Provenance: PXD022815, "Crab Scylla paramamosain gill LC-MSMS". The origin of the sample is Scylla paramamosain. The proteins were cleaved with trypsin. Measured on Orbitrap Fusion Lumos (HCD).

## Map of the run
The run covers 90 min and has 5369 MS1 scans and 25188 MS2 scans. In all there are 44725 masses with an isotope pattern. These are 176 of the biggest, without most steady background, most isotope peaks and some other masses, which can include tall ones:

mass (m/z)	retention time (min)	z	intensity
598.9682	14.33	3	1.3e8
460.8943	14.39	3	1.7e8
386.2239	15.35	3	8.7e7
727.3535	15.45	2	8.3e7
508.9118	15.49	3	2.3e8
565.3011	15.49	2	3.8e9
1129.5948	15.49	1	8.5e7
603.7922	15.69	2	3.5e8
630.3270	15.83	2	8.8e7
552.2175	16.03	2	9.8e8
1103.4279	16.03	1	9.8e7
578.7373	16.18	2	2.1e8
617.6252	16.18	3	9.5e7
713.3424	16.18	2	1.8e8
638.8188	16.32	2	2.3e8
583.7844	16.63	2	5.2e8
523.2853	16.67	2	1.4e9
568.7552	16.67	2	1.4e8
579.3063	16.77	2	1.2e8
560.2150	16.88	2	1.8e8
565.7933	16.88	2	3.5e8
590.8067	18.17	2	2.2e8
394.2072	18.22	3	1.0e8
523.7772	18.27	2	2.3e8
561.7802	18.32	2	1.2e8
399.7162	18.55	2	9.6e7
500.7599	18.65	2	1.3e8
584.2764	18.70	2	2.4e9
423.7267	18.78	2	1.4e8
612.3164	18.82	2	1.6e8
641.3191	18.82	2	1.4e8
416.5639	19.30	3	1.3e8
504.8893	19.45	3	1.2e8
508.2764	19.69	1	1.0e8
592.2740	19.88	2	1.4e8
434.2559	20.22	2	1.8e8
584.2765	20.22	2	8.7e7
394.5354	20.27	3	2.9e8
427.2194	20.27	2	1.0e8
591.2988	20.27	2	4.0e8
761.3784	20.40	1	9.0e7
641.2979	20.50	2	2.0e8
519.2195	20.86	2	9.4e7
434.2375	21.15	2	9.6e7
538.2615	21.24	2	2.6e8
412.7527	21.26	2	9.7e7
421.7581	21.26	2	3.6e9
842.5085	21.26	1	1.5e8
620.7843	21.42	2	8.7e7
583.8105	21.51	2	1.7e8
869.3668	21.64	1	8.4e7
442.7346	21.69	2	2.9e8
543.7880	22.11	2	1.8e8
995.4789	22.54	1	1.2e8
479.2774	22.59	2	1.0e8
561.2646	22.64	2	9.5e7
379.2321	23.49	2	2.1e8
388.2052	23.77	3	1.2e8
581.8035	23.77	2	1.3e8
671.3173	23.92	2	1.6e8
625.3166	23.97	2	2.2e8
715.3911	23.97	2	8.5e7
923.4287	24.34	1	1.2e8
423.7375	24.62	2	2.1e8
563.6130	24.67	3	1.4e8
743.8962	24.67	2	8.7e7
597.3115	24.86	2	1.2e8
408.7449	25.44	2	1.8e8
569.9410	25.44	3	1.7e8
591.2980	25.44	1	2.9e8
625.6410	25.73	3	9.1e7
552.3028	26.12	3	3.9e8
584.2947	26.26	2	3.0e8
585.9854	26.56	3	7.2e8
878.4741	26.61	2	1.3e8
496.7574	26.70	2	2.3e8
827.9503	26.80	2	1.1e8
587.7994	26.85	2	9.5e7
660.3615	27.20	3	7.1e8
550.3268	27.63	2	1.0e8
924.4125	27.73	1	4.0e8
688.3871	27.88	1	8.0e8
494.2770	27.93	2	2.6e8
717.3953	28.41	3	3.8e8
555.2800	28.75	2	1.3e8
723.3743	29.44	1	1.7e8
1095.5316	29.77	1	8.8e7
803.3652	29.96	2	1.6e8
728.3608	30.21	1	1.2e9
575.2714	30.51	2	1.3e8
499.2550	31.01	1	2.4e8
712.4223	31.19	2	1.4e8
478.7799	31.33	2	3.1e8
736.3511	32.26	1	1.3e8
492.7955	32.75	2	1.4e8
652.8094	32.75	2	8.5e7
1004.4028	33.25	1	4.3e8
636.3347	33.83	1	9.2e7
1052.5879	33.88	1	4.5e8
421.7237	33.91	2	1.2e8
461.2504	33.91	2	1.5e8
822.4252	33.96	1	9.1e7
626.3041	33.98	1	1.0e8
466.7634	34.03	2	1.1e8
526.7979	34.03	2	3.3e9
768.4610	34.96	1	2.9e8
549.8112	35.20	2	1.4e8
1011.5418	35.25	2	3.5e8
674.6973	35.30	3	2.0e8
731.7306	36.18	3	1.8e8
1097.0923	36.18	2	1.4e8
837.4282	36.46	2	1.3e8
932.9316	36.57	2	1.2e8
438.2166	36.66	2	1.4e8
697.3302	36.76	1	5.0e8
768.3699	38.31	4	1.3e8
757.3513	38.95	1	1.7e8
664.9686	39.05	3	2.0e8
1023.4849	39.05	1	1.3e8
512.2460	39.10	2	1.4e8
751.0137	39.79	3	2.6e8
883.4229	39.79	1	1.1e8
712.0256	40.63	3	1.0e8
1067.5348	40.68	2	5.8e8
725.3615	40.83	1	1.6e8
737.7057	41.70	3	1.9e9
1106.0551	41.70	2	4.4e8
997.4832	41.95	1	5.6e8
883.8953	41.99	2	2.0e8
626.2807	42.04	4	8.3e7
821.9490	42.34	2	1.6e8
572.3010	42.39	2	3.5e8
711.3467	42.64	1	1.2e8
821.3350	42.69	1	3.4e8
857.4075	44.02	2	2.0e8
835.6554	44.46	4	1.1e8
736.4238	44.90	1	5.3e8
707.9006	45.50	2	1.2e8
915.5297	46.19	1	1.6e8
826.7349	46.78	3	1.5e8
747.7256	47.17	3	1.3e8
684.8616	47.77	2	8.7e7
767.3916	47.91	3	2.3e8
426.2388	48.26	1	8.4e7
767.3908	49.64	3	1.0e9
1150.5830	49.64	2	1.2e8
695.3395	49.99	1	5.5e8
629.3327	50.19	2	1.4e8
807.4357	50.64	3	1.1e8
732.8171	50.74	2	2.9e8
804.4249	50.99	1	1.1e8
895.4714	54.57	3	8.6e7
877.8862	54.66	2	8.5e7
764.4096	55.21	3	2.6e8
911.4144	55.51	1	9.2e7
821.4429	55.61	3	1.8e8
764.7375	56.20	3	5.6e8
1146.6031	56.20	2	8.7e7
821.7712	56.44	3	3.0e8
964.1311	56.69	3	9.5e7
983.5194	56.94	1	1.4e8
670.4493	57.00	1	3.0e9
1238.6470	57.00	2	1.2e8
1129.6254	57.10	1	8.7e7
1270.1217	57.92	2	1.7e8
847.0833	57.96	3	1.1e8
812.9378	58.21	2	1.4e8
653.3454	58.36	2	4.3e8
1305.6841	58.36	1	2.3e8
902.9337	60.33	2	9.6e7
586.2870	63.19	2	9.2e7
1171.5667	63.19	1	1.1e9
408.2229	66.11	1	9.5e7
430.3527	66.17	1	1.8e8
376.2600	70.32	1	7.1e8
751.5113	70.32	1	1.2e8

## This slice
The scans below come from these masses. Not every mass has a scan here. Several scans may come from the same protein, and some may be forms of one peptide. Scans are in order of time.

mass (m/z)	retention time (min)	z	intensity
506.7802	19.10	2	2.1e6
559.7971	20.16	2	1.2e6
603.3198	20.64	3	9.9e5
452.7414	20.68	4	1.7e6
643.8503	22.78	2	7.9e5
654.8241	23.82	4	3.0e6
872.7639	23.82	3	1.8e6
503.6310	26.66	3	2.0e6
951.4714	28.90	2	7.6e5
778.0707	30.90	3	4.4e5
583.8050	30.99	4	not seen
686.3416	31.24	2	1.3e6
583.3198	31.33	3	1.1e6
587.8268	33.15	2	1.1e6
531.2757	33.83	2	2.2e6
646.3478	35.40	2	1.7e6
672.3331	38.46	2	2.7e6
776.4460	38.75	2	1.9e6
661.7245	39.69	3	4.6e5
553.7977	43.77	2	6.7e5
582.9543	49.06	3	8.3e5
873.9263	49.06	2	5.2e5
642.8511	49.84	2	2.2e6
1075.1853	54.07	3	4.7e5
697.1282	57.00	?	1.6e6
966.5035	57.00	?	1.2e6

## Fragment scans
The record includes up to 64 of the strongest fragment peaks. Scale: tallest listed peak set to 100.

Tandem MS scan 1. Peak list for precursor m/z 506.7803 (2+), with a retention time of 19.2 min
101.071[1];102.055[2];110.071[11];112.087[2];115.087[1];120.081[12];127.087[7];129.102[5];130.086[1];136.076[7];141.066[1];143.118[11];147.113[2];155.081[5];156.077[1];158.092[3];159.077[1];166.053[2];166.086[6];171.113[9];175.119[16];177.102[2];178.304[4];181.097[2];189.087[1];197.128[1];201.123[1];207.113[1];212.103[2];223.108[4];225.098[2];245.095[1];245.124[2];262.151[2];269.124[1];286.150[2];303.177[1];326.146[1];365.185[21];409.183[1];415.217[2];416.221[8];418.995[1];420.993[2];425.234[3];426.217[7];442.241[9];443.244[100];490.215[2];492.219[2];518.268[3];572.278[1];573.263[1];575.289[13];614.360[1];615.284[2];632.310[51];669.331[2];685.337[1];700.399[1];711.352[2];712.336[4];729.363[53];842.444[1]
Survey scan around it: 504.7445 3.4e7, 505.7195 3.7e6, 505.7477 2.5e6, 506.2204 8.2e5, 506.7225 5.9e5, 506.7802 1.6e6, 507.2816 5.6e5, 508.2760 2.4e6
Putative peptide: GLLPGGGGTQR
Estimated probability: 99%
From: Trifunctional enzyme subunit alpha, mitochondrial (O3P69_019337, A0AAW0SVH0)
Labelled peaks:
729.363 y(8)
632.310 y(7)
365.185 y(8)++
175.119 y(1)
575.289 y(6)
143.118 a(2)
171.113 b(2)
127.087 internal PG-CO
155.081 internal PG
712.336 y(8)-NH3
518.268 y(5)
158.092 y(1)-NH3
212.103 internal PGG
615.284 y(7)-NH3
711.352 y(8)-H2O
112.087 R-NH3 immonium
286.150 y(2)-NH3
842.444 y(9)
269.124 internal PGGG
141.066 internal GT-H2O
101.071 Q immonium
159.077 internal GT
326.146 internal PGGGG
303.177 y(2)

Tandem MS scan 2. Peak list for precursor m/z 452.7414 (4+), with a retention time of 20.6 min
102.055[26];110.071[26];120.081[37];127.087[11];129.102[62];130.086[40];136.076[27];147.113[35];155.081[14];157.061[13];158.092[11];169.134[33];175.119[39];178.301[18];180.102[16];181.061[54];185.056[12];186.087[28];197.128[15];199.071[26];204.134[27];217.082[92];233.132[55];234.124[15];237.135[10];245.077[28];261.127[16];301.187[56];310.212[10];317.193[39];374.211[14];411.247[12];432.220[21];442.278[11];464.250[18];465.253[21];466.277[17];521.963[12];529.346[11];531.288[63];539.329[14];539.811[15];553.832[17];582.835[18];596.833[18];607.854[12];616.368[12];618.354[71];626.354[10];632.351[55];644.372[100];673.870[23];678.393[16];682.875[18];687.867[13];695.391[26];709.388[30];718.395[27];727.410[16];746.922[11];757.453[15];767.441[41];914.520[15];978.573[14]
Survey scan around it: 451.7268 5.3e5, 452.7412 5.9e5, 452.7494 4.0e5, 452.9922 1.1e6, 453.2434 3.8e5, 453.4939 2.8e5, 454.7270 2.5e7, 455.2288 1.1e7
Putative peptide: DEANFPRPVRPVEPGK
Estimated probability: 99%
From: ATP synthase subunit b (O3P69_016111, A0AAW0TA60)
Labelled peaks:
217.082 a(2)
129.102 y(1)-H2O
301.187 y(3)
130.086 y(1)-NH3
120.081 F immonium
147.113 y(1)
245.077 b(2)
204.134 y(2)
102.055 E immonium
678.393 internal PVRPVE
978.573 y(9)
616.368 y(11)++
607.854 y(11)-NH3++
411.247 y(11)+++
521.963 y(14)+++
746.922 y(13)++
626.354 y(6)
Probable co-eluting peptide: M[Oxidation]LIVDAAR, 2+, precursor 452.75. Ions: y(1) 175.119, b(2) 261.127, y(3) 317.193, b(3) 374.211, y(4) 432.220, y(5) 531.288, y(6) 644.372, y(7) 757.453

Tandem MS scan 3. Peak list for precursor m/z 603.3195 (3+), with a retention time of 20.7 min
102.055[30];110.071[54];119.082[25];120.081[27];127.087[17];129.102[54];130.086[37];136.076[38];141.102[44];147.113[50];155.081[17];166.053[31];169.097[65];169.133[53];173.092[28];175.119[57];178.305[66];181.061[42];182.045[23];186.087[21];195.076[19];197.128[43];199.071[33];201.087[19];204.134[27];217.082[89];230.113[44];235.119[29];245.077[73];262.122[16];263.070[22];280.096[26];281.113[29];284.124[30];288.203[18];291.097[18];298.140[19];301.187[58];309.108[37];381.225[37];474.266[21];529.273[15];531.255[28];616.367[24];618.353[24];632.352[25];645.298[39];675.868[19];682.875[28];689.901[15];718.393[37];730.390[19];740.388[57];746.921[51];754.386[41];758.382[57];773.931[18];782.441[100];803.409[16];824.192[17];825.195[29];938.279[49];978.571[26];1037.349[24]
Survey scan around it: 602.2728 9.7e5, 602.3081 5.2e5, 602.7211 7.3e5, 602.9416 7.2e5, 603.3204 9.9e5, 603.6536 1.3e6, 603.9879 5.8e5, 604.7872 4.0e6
Same neutral mass as scan 2, at another charge and at about the same time. The peaks in common include scan 2's b(2), y(1), y(2), y(3), y(9), y(11)++ and y(13)++.
Putative peptide: DEANFPRPVRPVEPGK
Estimated probability: 99%
From: ATP synthase subunit b (O3P69_016111, A0AAW0TA60)
Labelled peaks:
217.082 a(2)
245.077 b(2)
301.187 y(3)
129.102 y(1)-H2O
746.921 y(13)++
147.113 y(1)
754.386 b(13)++
130.086 y(1)-NH3
102.055 E immonium
284.124 internal EPG
204.134 y(2)
120.081 F immonium
978.571 y(9)
616.367 y(11)++
773.931 y(14)-NH3++
689.901 y(12)++

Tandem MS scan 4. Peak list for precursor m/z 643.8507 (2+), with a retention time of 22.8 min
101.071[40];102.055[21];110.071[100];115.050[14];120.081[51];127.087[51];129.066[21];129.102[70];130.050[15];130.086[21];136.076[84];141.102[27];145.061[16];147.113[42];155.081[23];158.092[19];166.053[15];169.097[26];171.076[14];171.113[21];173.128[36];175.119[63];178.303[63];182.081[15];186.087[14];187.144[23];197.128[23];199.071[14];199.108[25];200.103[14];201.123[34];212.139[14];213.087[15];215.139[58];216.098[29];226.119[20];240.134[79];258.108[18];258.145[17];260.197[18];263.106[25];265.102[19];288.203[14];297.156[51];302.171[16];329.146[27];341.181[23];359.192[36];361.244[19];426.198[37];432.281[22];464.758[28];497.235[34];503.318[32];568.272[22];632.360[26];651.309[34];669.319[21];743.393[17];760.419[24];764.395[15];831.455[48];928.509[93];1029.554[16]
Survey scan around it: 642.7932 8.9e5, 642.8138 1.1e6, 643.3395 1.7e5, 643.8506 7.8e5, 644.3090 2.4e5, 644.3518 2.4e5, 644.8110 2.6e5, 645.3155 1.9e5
Putative peptide: GSITPAQEAATLK
Estimated probability: 99%
From: ATP synthase subunit b (O3P69_016111, A0AAW0TA60)
Labelled peaks:
928.509 y(9)
240.134 b(3)-H2O
129.102 y(1)-H2O
297.156 internal PAQ
831.455 y(8)
147.113 y(1)
101.071 Q immonium
426.198 internal PAQE
359.192 b(4)
497.235 internal PAQEA
503.318 y(5)
464.758 y(9)++
329.146 internal AQE
632.360 y(6)
760.419 y(7)
341.181 b(4)-H2O
568.272 internal PAQEAA
432.281 y(4)
102.055 E immonium
130.086 y(1)-NH3
361.244 y(3)
260.197 y(2)
743.393 y(7)-NH3
258.145 b(3)
145.061 b(2)
1029.554 y(10)
302.171 internal SIT

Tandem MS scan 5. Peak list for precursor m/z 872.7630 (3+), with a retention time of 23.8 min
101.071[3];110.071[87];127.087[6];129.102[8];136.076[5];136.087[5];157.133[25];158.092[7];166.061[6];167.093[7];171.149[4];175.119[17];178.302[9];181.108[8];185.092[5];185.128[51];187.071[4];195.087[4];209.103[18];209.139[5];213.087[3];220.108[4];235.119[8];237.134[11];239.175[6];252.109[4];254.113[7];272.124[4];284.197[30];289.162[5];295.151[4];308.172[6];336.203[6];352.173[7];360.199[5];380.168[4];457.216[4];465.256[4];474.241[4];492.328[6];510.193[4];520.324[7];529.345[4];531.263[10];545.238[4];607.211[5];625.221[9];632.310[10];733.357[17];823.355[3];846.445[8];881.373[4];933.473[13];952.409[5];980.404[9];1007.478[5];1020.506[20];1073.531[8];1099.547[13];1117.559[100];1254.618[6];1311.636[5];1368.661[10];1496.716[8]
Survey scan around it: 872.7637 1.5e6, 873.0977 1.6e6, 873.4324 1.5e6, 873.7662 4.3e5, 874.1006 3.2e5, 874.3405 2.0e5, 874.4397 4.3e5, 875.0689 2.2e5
Putative peptide: AIVVHAGEDDLGAGGHPSSLTTGNAGGR
Estimated probability: 99%
From: superoxide dismutase (O3P69_010509, A0AAW0TTE9)
Labelled peaks:
1117.559 y(12)
110.071 H immonium
185.128 b(2)
284.197 b(3)
157.133 a(2)
1020.506 y(11)
209.103 internal HA
175.119 y(1)
733.357 y(8)
933.473 y(10)
1099.547 y(12)-H2O
237.134 internal VH
531.263 y(6)
632.310 y(7)
1368.661 y(15)
1496.716 y(17)
181.108 internal HA-CO
235.119 internal HP
846.445 y(9)
158.092 y(1)-NH3
167.093 internal GH-CO
520.324 b(5)
254.113 internal PSS-H2O
336.203 internal VVH
308.172 internal VHA
1254.618 y(13)
492.328 a(5)
289.162 y(3)
1007.478 b(10)
185.092 internal PS
360.199 y(4)
1311.636 y(14)
209.139 internal VH-CO
252.109 internal GGH
272.124 internal PSS
457.216 y(5)-NH3
187.071 internal GE
474.241 y(5)
195.087 internal GH

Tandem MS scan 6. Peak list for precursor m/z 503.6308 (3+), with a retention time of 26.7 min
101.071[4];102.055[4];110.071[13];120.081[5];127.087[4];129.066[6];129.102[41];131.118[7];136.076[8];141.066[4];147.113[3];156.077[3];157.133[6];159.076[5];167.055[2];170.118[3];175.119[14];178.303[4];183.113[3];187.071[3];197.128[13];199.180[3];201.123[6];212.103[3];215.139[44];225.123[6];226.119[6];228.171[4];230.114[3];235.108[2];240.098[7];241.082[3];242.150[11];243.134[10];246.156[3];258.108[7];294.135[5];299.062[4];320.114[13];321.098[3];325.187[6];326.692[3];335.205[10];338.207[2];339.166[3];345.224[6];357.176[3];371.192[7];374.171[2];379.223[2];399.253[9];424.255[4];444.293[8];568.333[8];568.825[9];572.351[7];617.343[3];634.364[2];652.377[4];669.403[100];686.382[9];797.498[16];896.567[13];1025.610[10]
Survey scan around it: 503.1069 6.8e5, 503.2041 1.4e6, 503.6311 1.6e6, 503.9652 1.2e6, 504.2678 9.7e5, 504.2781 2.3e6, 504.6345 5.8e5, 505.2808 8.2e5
Putative peptide: EILQEVKPQVVAR
Estimated probability: 99%
From: Juvenile hormone binding protein 2 (JHBP2, A0A856NVJ5)
Labelled peaks:
669.403 y(6)
215.139 a(2)
797.498 y(7)
175.119 y(1)
896.567 y(8)
242.150 internal LQ
335.205 y(6)++
243.134 b(2)
1025.610 y(9)
568.825 y(10)-NH3++
399.253 y(7)++
568.333 y(10)-H2O++
444.293 y(4)
371.192 internal LQE
258.108 internal QE
240.098 internal QE-H2O
572.351 y(5)
225.123 b(2)-H2O
345.224 y(3)
226.119 internal PQ
325.187 internal PQV
652.377 y(6)-NH3
228.171 internal VK
102.055 a(1)
101.071 Q immonium
424.255 internal PQVV
339.166 internal QEV-H2O
230.114 internal QE-CO
246.156 y(2)
326.692 y(6)-NH3++
357.176 internal QEV
338.207 b(3)-H2O

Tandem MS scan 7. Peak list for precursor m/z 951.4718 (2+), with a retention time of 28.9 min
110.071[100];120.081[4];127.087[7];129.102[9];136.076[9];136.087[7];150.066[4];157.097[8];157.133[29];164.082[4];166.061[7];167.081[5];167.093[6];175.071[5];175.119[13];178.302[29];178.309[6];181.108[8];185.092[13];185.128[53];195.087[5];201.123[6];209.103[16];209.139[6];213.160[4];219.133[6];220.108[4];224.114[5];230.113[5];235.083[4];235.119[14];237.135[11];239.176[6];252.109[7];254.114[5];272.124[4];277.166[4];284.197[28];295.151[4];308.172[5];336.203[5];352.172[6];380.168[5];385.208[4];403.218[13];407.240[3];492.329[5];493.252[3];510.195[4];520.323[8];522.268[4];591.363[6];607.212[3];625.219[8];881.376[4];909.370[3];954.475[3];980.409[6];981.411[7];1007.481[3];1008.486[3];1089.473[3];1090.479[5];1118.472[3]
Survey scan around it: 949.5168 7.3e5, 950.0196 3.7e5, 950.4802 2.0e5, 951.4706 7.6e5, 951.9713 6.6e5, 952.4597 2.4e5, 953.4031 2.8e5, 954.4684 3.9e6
Against scan 5, this peptide measures about 714.34 Da lighter. Shared peaks include scan 5's b(2), b(3), b(5) and b(10). Shifted by that mass: scan 5's y(10) to 219.133 (y(2) here), y(12) to 403.218 (y(4) here).
Putative peptide: AIVVHAGEDDLGAGGHPSSL
Estimated probability: 70%
From: superoxide dismutase (O3P69_010509, A0AAW0TTE9), if the peptide is right
Labelled peaks:
110.071 H immonium
185.128 b(2)
157.133 a(2)
284.197 b(3)
209.103 internal HA
235.119 internal HP
185.092 internal PS
403.218 y(4)
237.135 internal VH
157.097 internal PS-CO
181.108 internal HA-CO
520.323 b(5)
252.109 internal GGH
201.123 y(2)-H2O
219.133 y(2)
209.139 internal VH-CO
167.093 internal GH-CO
591.363 b(6)
254.114 internal PSS-H2O
195.087 internal GH
336.203 internal VVH
175.071 internal SS
308.172 internal VHA
167.081 internal PS-H2O
492.329 a(5)
522.268 y(5)-H2O
272.124 internal PSS
213.160 internal IV
385.208 y(4)-H2O
407.240 internal VVHA
1008.486 b(10) isotope
1007.481 b(10)

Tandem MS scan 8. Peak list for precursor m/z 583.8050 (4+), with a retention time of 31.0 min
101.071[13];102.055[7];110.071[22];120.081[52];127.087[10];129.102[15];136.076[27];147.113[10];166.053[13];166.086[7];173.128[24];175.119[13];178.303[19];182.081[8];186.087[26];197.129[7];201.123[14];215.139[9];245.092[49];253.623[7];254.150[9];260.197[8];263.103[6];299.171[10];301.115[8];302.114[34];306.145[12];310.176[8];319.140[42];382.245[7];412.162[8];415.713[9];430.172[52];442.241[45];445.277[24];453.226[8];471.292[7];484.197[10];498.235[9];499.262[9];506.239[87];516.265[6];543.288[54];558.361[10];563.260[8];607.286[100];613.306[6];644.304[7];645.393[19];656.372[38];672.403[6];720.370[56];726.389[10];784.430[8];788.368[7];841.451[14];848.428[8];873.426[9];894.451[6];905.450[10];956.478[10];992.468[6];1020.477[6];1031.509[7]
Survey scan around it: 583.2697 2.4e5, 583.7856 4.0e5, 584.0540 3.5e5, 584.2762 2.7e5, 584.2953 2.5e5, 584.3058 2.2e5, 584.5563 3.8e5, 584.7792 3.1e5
Putative peptide: M[Oxidation]AQHVPTLHPTSEELSIGQIK
Estimated probability: 90%
From: small monomeric GTPase (O3P69_004901, A0AAW0UFJ5)
Labelled peaks:
319.140 a(3)
445.277 y(4)
110.071 H immonium
645.393 y(6)
129.102 y(1)-H2O
101.071 Q immonium
484.197 b(4)
147.113 y(1)
558.361 y(5)
260.197 y(2)
102.055 E immonium
1031.509 b(9)
894.451 b(8)

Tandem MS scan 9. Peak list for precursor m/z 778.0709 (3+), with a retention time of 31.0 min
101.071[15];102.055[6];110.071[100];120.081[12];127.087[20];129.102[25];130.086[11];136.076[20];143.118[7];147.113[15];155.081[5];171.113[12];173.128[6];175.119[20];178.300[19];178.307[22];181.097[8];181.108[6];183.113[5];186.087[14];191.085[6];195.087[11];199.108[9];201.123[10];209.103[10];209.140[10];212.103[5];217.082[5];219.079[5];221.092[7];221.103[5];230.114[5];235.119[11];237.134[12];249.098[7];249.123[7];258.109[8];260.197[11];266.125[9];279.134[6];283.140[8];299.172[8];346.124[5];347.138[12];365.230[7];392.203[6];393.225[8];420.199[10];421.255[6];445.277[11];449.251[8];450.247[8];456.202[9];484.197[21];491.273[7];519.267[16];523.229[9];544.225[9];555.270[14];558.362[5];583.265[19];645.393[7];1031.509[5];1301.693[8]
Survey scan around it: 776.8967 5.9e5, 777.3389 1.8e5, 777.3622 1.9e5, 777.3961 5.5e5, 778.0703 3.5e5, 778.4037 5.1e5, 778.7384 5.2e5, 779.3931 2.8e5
The same neutral mass as scan 8, at another charge and at about the same time. Recurring here: that scan's b(4), b(9), y(1), y(2), y(4), y(5) and y(6).
Putative peptide: M[Oxidation]AQHVPTLHPTSEELSIGQIK
Estimated probability: 99%
From: small monomeric GTPase (O3P69_004901, A0AAW0UFJ5)
Labelled peaks:
110.071 H immonium
129.102 y(1)-H2O
484.197 b(4)
583.265 b(5)
519.267 b(5)-CH4SO
101.071 Q immonium
147.113 y(1)
555.270 a(5)
347.138 b(3)
260.197 y(2)
445.277 y(4)
130.086 y(1)-NH3
420.199 b(4)-CH4SO
544.225 internal PTSEE
456.202 a(4)
449.251 internal PTLH
1301.693 y(12)
283.140 b(3)-CH4SO
299.172 internal IGQ
645.393 y(6)
191.085 a(2)
102.055 E immonium
1031.509 b(9)
155.081 b(2)-CH4SO
219.079 b(2)
346.124 internal SEE
558.362 y(5)

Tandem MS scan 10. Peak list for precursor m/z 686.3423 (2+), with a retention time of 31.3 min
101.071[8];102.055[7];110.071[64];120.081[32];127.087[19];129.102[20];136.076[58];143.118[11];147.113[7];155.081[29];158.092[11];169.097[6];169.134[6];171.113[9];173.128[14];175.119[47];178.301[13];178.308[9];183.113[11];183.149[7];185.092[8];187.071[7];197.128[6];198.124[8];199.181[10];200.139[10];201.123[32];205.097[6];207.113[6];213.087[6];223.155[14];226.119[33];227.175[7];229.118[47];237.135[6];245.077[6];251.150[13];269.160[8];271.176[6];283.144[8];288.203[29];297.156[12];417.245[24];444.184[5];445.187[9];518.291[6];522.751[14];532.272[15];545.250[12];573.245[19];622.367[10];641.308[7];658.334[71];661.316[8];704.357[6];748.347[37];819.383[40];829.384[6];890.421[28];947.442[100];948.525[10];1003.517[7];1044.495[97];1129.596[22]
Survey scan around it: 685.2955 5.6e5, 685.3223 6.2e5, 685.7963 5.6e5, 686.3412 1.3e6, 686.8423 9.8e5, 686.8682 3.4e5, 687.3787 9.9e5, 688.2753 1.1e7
Putative peptide: IDVPGAASEDELR
Estimated probability: 99%
From: small monomeric GTPase (O3P69_004901, A0AAW0UFJ5)
Labelled peaks:
947.442 y(9)
1044.495 y(10)
229.118 b(2)
175.119 y(1)
819.383 y(7)
748.347 y(6)
226.119 internal PGA
201.123 a(2)
288.203 y(2)
155.081 internal PG
890.421 y(8)
417.245 y(3)
127.087 internal PG-CO
532.272 y(4)
522.751 y(10)++
297.156 internal PGAA
158.092 y(1)-NH3
661.316 y(5)
102.055 E immonium
169.134 internal VP-CO
271.176 y(2)-NH3
197.128 internal VP
245.077 internal ED

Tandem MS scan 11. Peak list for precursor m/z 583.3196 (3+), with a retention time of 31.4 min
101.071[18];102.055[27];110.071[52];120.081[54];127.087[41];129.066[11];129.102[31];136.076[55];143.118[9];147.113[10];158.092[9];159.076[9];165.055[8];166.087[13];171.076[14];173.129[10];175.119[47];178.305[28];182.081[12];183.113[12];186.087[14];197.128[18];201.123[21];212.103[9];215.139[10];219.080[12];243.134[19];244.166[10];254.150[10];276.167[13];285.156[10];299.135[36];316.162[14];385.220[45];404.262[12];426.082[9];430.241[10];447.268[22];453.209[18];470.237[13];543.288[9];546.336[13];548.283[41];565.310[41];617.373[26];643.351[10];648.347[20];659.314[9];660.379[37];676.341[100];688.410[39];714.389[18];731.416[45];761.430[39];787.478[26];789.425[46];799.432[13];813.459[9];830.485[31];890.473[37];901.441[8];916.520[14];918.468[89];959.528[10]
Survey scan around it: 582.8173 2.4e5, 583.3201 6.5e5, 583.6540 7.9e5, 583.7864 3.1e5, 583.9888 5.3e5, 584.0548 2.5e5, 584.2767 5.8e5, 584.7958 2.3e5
Putative peptide: RLDYQLEVANVK[Carbamyl]TR
Estimated probability: 90%
From: ATP synthase subunit b (O3P69_016111, A0AAW0TA60)
Labelled peaks:
676.341 b(5)
918.468 b(7)
136.076 Y immonium
175.119 y(1)
789.425 b(6)
731.416 y(6)
385.220 b(3)
127.087 b(2)-NH3++
548.283 b(4)
761.430 a(6)
890.473 a(7)
660.379 y(5)
830.485 y(7)
102.055 E immonium
447.268 y(3)
648.347 a(5)
243.134 internal LE
101.071 Q immonium
714.389 y(6)-NH3
186.087 internal AN
546.336 y(4)
276.167 y(2)
285.156 internal VAN
643.351 y(5)-NH3
215.139 internal LE-CO
430.241 y(3)-NH3
959.528 y(8)
813.459 y(7)-NH3
659.314 b(5)-NH3
158.092 y(1)-NH3
901.441 b(7)-NH3

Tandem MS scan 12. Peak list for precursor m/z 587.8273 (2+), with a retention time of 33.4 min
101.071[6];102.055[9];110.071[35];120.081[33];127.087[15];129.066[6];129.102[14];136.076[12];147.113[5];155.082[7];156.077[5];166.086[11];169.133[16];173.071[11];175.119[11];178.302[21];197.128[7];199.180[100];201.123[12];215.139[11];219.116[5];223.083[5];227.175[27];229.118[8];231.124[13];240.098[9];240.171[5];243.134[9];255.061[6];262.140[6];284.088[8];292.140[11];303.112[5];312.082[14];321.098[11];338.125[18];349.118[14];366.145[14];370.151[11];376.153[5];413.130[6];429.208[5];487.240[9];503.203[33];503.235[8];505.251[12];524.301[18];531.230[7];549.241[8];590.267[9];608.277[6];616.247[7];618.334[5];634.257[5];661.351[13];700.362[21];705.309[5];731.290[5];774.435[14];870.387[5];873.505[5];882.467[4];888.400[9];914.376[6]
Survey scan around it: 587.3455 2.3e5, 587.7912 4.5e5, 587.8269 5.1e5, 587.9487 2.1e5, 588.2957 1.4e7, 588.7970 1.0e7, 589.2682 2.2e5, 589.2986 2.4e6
Putative peptide: FGPVIGQTLDK
Estimated probability: 90%
From: ATP synthase subunit b (O3P69_016111, A0AAW0TA60)
Labelled peaks:
120.081 F immonium
129.102 y(1)-H2O
774.435 y(7)
661.351 y(6)
262.140 y(2)
101.071 Q immonium
873.505 y(8)
147.113 y(1)

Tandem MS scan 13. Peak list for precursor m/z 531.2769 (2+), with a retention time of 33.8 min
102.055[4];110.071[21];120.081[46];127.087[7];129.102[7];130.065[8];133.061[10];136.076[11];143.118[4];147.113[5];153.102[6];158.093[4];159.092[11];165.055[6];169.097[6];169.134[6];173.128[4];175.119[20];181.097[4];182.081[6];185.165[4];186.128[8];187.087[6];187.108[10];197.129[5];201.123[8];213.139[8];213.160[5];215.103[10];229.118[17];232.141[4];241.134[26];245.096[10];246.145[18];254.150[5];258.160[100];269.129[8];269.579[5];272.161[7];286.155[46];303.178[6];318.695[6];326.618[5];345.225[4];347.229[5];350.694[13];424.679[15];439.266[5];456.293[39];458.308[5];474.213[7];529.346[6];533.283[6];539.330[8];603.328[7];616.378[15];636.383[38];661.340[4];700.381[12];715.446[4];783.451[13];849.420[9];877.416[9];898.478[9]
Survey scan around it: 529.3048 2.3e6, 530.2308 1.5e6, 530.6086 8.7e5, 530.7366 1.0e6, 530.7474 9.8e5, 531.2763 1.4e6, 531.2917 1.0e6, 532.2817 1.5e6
Putative peptide: VDFPM[Oxidation]PAIR
Estimated probability: 99%
From: Cytochrome c oxidase subunit 4 (O3P69_020224, A0AAW0TNF3)
Labelled peaks:
120.081 F immonium
456.293 y(4)
636.383 y(6)-CH4SO
175.119 y(1)
783.451 y(7)-CH4SO
350.694 y(6)++
700.381 y(6)
215.103 b(2)
187.108 a(2)
898.478 y(8)-CH4SO
539.330 y(5)-CH4SO
603.328 y(5)
318.695 y(6)-CH4SO++
439.266 y(4)-NH3
158.093 y(1)-NH3

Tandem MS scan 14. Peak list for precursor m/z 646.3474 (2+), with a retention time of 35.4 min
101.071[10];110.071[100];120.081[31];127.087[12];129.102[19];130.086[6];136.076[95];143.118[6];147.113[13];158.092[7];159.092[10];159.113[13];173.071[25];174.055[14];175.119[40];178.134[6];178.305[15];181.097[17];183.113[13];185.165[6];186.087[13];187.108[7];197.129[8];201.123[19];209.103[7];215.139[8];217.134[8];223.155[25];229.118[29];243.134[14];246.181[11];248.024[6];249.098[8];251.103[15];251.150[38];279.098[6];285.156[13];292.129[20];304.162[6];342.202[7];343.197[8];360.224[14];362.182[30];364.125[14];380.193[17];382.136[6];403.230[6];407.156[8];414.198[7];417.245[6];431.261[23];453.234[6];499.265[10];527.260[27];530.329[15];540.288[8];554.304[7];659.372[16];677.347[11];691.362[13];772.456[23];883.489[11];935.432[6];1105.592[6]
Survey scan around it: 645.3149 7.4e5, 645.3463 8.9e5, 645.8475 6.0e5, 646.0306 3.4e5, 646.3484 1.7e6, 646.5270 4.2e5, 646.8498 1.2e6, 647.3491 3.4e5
Putative peptide: LDYQLEVANVK
Estimated probability: 99%
From: ATP synthase subunit b (O3P69_016111, A0AAW0TA60)
Labelled peaks:
136.076 Y immonium
229.118 b(2)
772.456 y(7)
431.261 y(4)
201.123 a(2)
129.102 y(1)-H2O
659.372 y(6)
530.329 y(5)
360.224 y(3)
285.156 internal VAN
147.113 y(1)
883.489 y(8)-NH3
246.181 y(2)
101.071 Q immonium
407.156 internal DYQ
343.197 y(3)-NH3
342.202 internal LEV
414.198 internal EVAN
130.086 y(1)-NH3

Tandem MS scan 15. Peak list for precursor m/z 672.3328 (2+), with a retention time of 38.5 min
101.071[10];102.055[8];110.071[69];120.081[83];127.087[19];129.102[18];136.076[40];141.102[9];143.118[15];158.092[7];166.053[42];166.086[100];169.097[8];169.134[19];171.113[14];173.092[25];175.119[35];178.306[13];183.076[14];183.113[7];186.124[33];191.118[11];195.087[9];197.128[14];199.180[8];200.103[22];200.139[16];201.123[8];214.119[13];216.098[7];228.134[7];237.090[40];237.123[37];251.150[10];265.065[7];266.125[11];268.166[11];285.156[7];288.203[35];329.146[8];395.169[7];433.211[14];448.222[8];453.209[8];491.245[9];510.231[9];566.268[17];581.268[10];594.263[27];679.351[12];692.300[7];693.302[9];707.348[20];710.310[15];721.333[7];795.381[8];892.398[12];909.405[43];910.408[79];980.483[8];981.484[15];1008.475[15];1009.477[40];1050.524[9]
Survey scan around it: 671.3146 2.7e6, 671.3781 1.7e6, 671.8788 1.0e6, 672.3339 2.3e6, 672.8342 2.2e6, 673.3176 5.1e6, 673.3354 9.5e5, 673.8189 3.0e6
Putative peptide: AQEAGHLSDVVAF
Estimated probability: 99%
From: Trifunctional enzyme subunit beta, mitochondrial (O3P69_006946, A0AAW0U3G7)
Labelled peaks:
166.086 y(1)
120.081 F immonium
110.071 H immonium
909.405 b(9)
237.123 y(2)
594.263 b(6)
200.103 b(2)
707.348 b(7)
566.268 a(6)
1008.475 b(10)
183.076 b(2)-NH3
679.351 a(7)
266.125 internal AGH
101.071 Q immonium
453.209 internal HLSD
329.146 b(3)
980.483 a(10)
102.055 E immonium
395.169 internal EAGH

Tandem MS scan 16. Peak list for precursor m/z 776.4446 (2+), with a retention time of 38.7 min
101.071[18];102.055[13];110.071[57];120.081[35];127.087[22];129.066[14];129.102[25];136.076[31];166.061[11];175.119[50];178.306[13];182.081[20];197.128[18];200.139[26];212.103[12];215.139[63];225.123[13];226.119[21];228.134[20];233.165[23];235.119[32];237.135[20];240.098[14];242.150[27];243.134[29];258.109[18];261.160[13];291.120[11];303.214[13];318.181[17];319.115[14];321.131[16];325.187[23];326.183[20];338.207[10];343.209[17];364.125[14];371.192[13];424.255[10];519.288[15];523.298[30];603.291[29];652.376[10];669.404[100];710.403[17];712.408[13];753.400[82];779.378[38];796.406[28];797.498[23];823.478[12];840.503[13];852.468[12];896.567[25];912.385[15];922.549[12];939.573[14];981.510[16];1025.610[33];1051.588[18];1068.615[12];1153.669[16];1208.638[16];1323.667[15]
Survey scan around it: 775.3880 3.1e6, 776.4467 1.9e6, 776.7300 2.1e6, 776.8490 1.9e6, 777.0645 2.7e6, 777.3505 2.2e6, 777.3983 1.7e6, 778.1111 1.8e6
Relative to scan 6, this peptide measures about 43.00 Da heavier. Shared peaks include that scan's b(2), y(1) and y(6). Shifted by that mass: scan 6's y(7) to 840.503, y(8) to 939.573, y(9) to 1068.615.
Putative peptide: EILQEVK[Carbamyl]PQVVAR
Estimated probability: 90%
From: Juvenile hormone binding protein 2 (JHBP2, A0A856NVJ5)
Labelled peaks:
669.404 y(6)
215.139 a(2)
175.119 y(1)
243.134 b(2)
325.187 internal PQV
101.071 Q immonium
1051.588 y(9)-NH3
939.573 y(8)
102.055 a(1)
371.192 internal LQE
225.123 b(2)-H2O
840.503 y(7)
1068.615 y(9)
823.478 y(7)-NH3
922.549 y(8)-NH3
652.376 y(6)-NH3
338.207 b(3)-H2O
424.255 internal PQVV

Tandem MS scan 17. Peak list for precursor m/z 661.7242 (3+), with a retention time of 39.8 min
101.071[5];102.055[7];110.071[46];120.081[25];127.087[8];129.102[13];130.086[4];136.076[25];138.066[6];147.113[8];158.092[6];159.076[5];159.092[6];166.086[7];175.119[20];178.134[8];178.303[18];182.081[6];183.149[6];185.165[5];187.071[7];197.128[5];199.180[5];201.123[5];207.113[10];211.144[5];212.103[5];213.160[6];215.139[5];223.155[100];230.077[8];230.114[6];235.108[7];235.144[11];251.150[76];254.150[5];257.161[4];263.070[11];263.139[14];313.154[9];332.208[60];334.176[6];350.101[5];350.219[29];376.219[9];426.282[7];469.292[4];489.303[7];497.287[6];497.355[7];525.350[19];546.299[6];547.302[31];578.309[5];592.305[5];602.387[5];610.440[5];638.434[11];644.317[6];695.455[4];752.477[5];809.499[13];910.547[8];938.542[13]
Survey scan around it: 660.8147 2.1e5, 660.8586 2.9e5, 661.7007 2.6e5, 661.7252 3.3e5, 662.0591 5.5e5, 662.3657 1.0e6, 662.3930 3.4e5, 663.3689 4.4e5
Putative peptide: RAVVVLGGGEATGTLILTQK
Estimated probability: 99%
From: superoxide dismutase (O3P69_010509, A0AAW0TTE9)
Labelled peaks:
547.302 b(12)-NH3++
525.350 b(5)
809.499 b(9)
129.102 y(1)-H2O
938.542 b(10)
638.434 b(6)
376.219 y(3)
147.113 y(1)
910.547 a(10)
102.055 E immonium
489.303 y(4)
426.282 b(4)
497.355 a(5)
101.071 Q immonium
752.477 b(8)
602.387 y(5)
610.440 a(6)
130.086 y(1)-NH3
695.455 b(7)
257.161 y(2)-H2O

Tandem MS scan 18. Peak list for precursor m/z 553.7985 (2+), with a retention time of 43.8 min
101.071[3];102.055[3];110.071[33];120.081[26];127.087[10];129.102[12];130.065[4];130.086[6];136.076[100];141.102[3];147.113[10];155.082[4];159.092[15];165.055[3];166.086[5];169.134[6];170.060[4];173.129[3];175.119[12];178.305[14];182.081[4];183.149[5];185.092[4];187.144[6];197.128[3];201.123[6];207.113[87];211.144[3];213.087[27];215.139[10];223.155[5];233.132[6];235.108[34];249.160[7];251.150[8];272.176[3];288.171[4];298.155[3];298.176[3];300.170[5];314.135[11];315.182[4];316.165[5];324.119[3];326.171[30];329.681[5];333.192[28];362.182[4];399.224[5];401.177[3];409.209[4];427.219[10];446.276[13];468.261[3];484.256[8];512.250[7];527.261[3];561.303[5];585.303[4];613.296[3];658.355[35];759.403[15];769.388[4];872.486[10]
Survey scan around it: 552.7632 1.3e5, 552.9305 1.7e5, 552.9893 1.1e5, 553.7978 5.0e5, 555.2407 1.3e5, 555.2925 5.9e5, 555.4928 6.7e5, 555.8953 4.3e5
Putative peptide: AYLTPDLWK
Estimated probability: 99%
From: Small ribosomal subunit protein uS5 (O3P69_005122, A0AAW0UA52)
Labelled peaks:
136.076 Y immonium
207.113 a(2)
658.355 y(5)
235.108 b(2)
326.171 internal PDL
333.192 y(2)
213.087 internal PD
759.403 y(6)
159.092 W immonium
446.276 y(3)
129.102 y(1)-H2O
314.135 internal TPD
427.219 internal LTPD
872.486 y(7)
147.113 y(1)
215.139 internal LT
512.250 internal PDLW
187.144 internal LT-CO
130.086 y(1)-NH3
561.303 y(4)
329.681 y(5)++
316.165 y(2)-NH3
300.170 internal LW
185.092 internal PD-CO
315.182 y(2)-H2O
197.128 internal LT-H2O
272.176 internal LW-CO

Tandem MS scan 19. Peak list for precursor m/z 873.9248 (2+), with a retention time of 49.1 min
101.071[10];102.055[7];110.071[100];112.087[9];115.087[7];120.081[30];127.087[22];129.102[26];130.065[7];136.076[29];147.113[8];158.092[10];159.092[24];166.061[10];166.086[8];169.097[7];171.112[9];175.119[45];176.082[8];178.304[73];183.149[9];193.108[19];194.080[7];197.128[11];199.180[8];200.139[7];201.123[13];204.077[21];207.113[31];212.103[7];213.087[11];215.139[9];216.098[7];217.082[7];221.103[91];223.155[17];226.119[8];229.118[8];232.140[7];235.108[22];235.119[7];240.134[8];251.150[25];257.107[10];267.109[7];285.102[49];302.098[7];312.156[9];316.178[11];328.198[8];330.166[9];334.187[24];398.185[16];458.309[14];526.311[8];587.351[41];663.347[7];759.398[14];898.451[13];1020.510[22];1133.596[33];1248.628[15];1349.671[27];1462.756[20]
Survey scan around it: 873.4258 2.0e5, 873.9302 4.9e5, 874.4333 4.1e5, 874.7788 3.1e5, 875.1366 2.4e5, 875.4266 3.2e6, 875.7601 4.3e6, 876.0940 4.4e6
Putative peptide: M[Oxidation]HLTDLFNGDEILGR
Estimated probability: 99%
From: Juvenile hormone binding protein 2 (JHBP2, A0A856NVJ5)
Labelled peaks:
110.071 H immonium
221.103 b(2)-CH4SO
285.102 b(2)
175.119 y(1)
587.351 y(5)
1133.596 y(10)
120.081 F immonium
1349.671 y(12)
334.187 b(3)-CH4SO
1020.510 y(9)
1462.756 y(13)
398.185 b(3)
1248.628 y(11)
458.309 y(4)
759.398 y(7)
158.092 y(1)-NH3
257.107 a(2)
312.156 internal LTD-H2O
112.087 R-NH3 immonium
330.166 internal LTD
328.198 y(3)-NH3
102.055 E immonium
232.140 y(2)
663.347 b(6)-CH4SO
302.098 internal GDE

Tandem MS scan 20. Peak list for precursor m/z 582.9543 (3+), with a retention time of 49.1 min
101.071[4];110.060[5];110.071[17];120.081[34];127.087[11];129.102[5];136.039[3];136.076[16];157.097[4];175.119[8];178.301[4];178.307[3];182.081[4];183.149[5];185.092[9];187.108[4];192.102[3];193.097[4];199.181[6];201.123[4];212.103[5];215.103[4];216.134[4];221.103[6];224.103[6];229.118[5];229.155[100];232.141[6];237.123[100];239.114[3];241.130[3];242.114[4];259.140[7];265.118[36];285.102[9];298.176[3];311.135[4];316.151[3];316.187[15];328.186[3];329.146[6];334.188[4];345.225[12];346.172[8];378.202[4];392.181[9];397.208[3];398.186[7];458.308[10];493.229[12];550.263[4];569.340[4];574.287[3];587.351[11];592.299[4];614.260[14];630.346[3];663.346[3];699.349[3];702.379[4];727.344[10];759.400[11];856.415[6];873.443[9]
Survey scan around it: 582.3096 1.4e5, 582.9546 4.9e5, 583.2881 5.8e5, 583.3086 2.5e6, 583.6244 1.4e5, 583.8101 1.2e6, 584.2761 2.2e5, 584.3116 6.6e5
The same neutral mass as scan 19, in a different charge state and at about the same time. Recurring here: that scan's b(2), b(3), y(1), y(2), y(4), y(5) and y(7).
Putative peptide: M[Oxidation]HLTDLFNGDEILGR
Estimated probability: 99%
From: Juvenile hormone binding protein 2 (JHBP2, A0A856NVJ5)
Labelled peaks:
120.081 F immonium
110.071 H immonium
614.260 b(5)
345.225 y(3)
587.351 y(5)
759.400 y(7)
727.344 b(6)
458.308 y(4)
285.102 b(2)
873.443 y(8)
175.119 y(1)
398.186 b(3)
232.141 y(2)
221.103 b(2)-CH4SO
702.379 y(6)
569.340 y(5)-H2O
550.263 b(5)-CH4SO
334.188 b(3)-CH4SO
699.349 a(6)
663.346 b(6)-CH4SO

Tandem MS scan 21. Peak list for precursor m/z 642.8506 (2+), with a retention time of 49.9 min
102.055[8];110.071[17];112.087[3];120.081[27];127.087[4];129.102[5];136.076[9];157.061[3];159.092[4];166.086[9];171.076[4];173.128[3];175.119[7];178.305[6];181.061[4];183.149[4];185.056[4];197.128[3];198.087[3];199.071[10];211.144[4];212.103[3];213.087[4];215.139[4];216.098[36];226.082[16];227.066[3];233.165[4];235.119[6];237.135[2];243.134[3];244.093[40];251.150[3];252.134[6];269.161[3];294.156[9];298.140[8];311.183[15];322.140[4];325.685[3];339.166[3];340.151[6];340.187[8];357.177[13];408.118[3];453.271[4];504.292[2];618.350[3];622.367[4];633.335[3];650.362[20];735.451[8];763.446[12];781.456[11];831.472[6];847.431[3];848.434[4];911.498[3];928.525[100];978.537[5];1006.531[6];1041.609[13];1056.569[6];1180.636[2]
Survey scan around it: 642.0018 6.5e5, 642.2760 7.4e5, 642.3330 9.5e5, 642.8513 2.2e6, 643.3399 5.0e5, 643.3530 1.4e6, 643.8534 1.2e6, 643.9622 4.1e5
Putative peptide: NELPGRPLELF
Estimated probability: 99%
From: small monomeric GTPase (O3P69_004901, A0AAW0UFJ5)
Labelled peaks:
928.525 y(8)
244.093 b(2)
216.098 a(2)
120.081 F immonium
650.362 internal PGRPLE
226.082 b(2)-H2O
311.183 internal PGR
357.177 b(3)
1041.609 y(9)
166.086 y(1)
102.055 E immonium
340.187 internal ELP
1006.531 b(9)
831.472 y(7)
340.151 b(3)-NH3
978.537 a(9)
211.144 internal LP
453.271 internal PLEL
215.139 internal EL-CO
183.149 internal LP-CO
618.350 y(5)
339.166 b(3)-H2O
911.498 y(8)-NH3
112.087 R-NH3 immonium
227.066 b(2)-NH3
243.134 internal EL

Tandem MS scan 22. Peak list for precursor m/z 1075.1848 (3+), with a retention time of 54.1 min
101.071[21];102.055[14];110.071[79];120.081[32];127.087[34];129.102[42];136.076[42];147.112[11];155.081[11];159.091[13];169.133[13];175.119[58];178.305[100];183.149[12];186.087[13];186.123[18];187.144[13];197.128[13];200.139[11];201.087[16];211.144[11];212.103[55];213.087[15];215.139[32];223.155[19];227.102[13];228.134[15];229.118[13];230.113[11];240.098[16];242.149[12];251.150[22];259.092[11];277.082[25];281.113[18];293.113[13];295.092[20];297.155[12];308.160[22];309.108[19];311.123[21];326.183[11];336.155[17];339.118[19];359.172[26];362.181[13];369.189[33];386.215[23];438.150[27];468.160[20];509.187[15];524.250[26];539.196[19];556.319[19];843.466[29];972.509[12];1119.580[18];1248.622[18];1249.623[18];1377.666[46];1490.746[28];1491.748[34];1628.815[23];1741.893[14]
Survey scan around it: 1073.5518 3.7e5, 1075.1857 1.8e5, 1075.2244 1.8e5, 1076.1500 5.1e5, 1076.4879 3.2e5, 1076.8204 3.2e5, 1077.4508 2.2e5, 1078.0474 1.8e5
Putative peptide: unassigned

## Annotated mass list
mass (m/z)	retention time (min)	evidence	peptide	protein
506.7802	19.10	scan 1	GLLPGGGGTQR	Trifunctional enzyme subunit alpha, mitochondrial (A0AAW0SVH0)
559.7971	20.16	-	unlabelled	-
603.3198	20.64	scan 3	DEANFPRPVRPVEPGK	ATP synthase subunit b (A0AAW0TA60)
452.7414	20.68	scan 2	DEANFPRPVRPVEPGK	ATP synthase subunit b (A0AAW0TA60)
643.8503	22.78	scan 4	GSITPAQEAATLK	ATP synthase subunit b (A0AAW0TA60)
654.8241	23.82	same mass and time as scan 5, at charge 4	AIVVHAGEDDLGAGGHPSSLTTGNAGGR	superoxide dismutase (A0AAW0TTE9)
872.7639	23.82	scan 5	AIVVHAGEDDLGAGGHPSSLTTGNAGGR	superoxide dismutase (A0AAW0TTE9)
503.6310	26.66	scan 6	EILQEVKPQVVAR	JHBP2
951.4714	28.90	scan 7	AIVVHAGEDDLGAGGHPSSL (uncertain)	superoxide dismutase (A0AAW0TTE9), if the peptide is right
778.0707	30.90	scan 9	M[Oxidation]AQHVPTLHPTSEELSIGQIK	small monomeric GTPase (A0AAW0UFJ5)
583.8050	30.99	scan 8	M[Oxidation]AQHVPTLHPTSEELSIGQIK	small monomeric GTPase (A0AAW0UFJ5)
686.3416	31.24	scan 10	IDVPGAASEDELR	small monomeric GTPase (A0AAW0UFJ5)
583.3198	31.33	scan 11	RLDYQLEVANVK[Carbamyl]TR	ATP synthase subunit b (A0AAW0TA60)
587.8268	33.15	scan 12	FGPVIGQTLDK	ATP synthase subunit b (A0AAW0TA60)
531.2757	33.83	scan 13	VDFPM[Oxidation]PAIR	Cytochrome c oxidase subunit 4 (A0AAW0TNF3)
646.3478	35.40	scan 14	LDYQLEVANVK	ATP synthase subunit b (A0AAW0TA60)
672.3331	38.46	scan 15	AQEAGHLSDVVAF	Trifunctional enzyme subunit beta, mitochondrial (A0AAW0U3G7)
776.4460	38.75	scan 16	EILQEVK[Carbamyl]PQVVAR	JHBP2
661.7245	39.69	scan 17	RAVVVLGGGEATGTLILTQK	superoxide dismutase (A0AAW0TTE9)
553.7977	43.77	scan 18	AYLTPDLWK	Small ribosomal subunit protein uS5 (A0AAW0UA52)
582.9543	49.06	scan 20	M[Oxidation]HLTDLFNGDEILGR	JHBP2
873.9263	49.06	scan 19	M[Oxidation]HLTDLFNGDEILGR	JHBP2
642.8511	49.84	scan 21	NELPGRPLELF	small monomeric GTPase (A0AAW0UFJ5)
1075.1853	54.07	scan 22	unlabelled	-
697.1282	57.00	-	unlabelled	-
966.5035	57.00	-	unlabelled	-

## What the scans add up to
- Scans 2, 3, 4, 11, 12 and 14: 5 peptides of ATP synthase subunit b (O3P69_016111, A0AAW0TA60). These scans cover residues 130-145, 208-218, 288-301 and 317-329 of its 342 residues.
- Scans 5 and 17: 2 peptides of superoxide dismutase (O3P69_010509, A0AAW0TTE9). These scans cover residues 172-191 and 285-312 of its 735 residues. Scan 7 may belong here too.
- Scans 6, 16, 19 and 20: 2 peptides of Juvenile hormone binding protein 2 (JHBP2, A0A856NVJ5). These scans cover residues 187-201 and 213-225 of its 250 residues.
- Scans 8, 9, 10 and 21: 3 peptides of small monomeric GTPase (O3P69_004901, A0AAW0UFJ5). These scans cover residues 45-65, 131-143 and 161-171 of its 193 residues.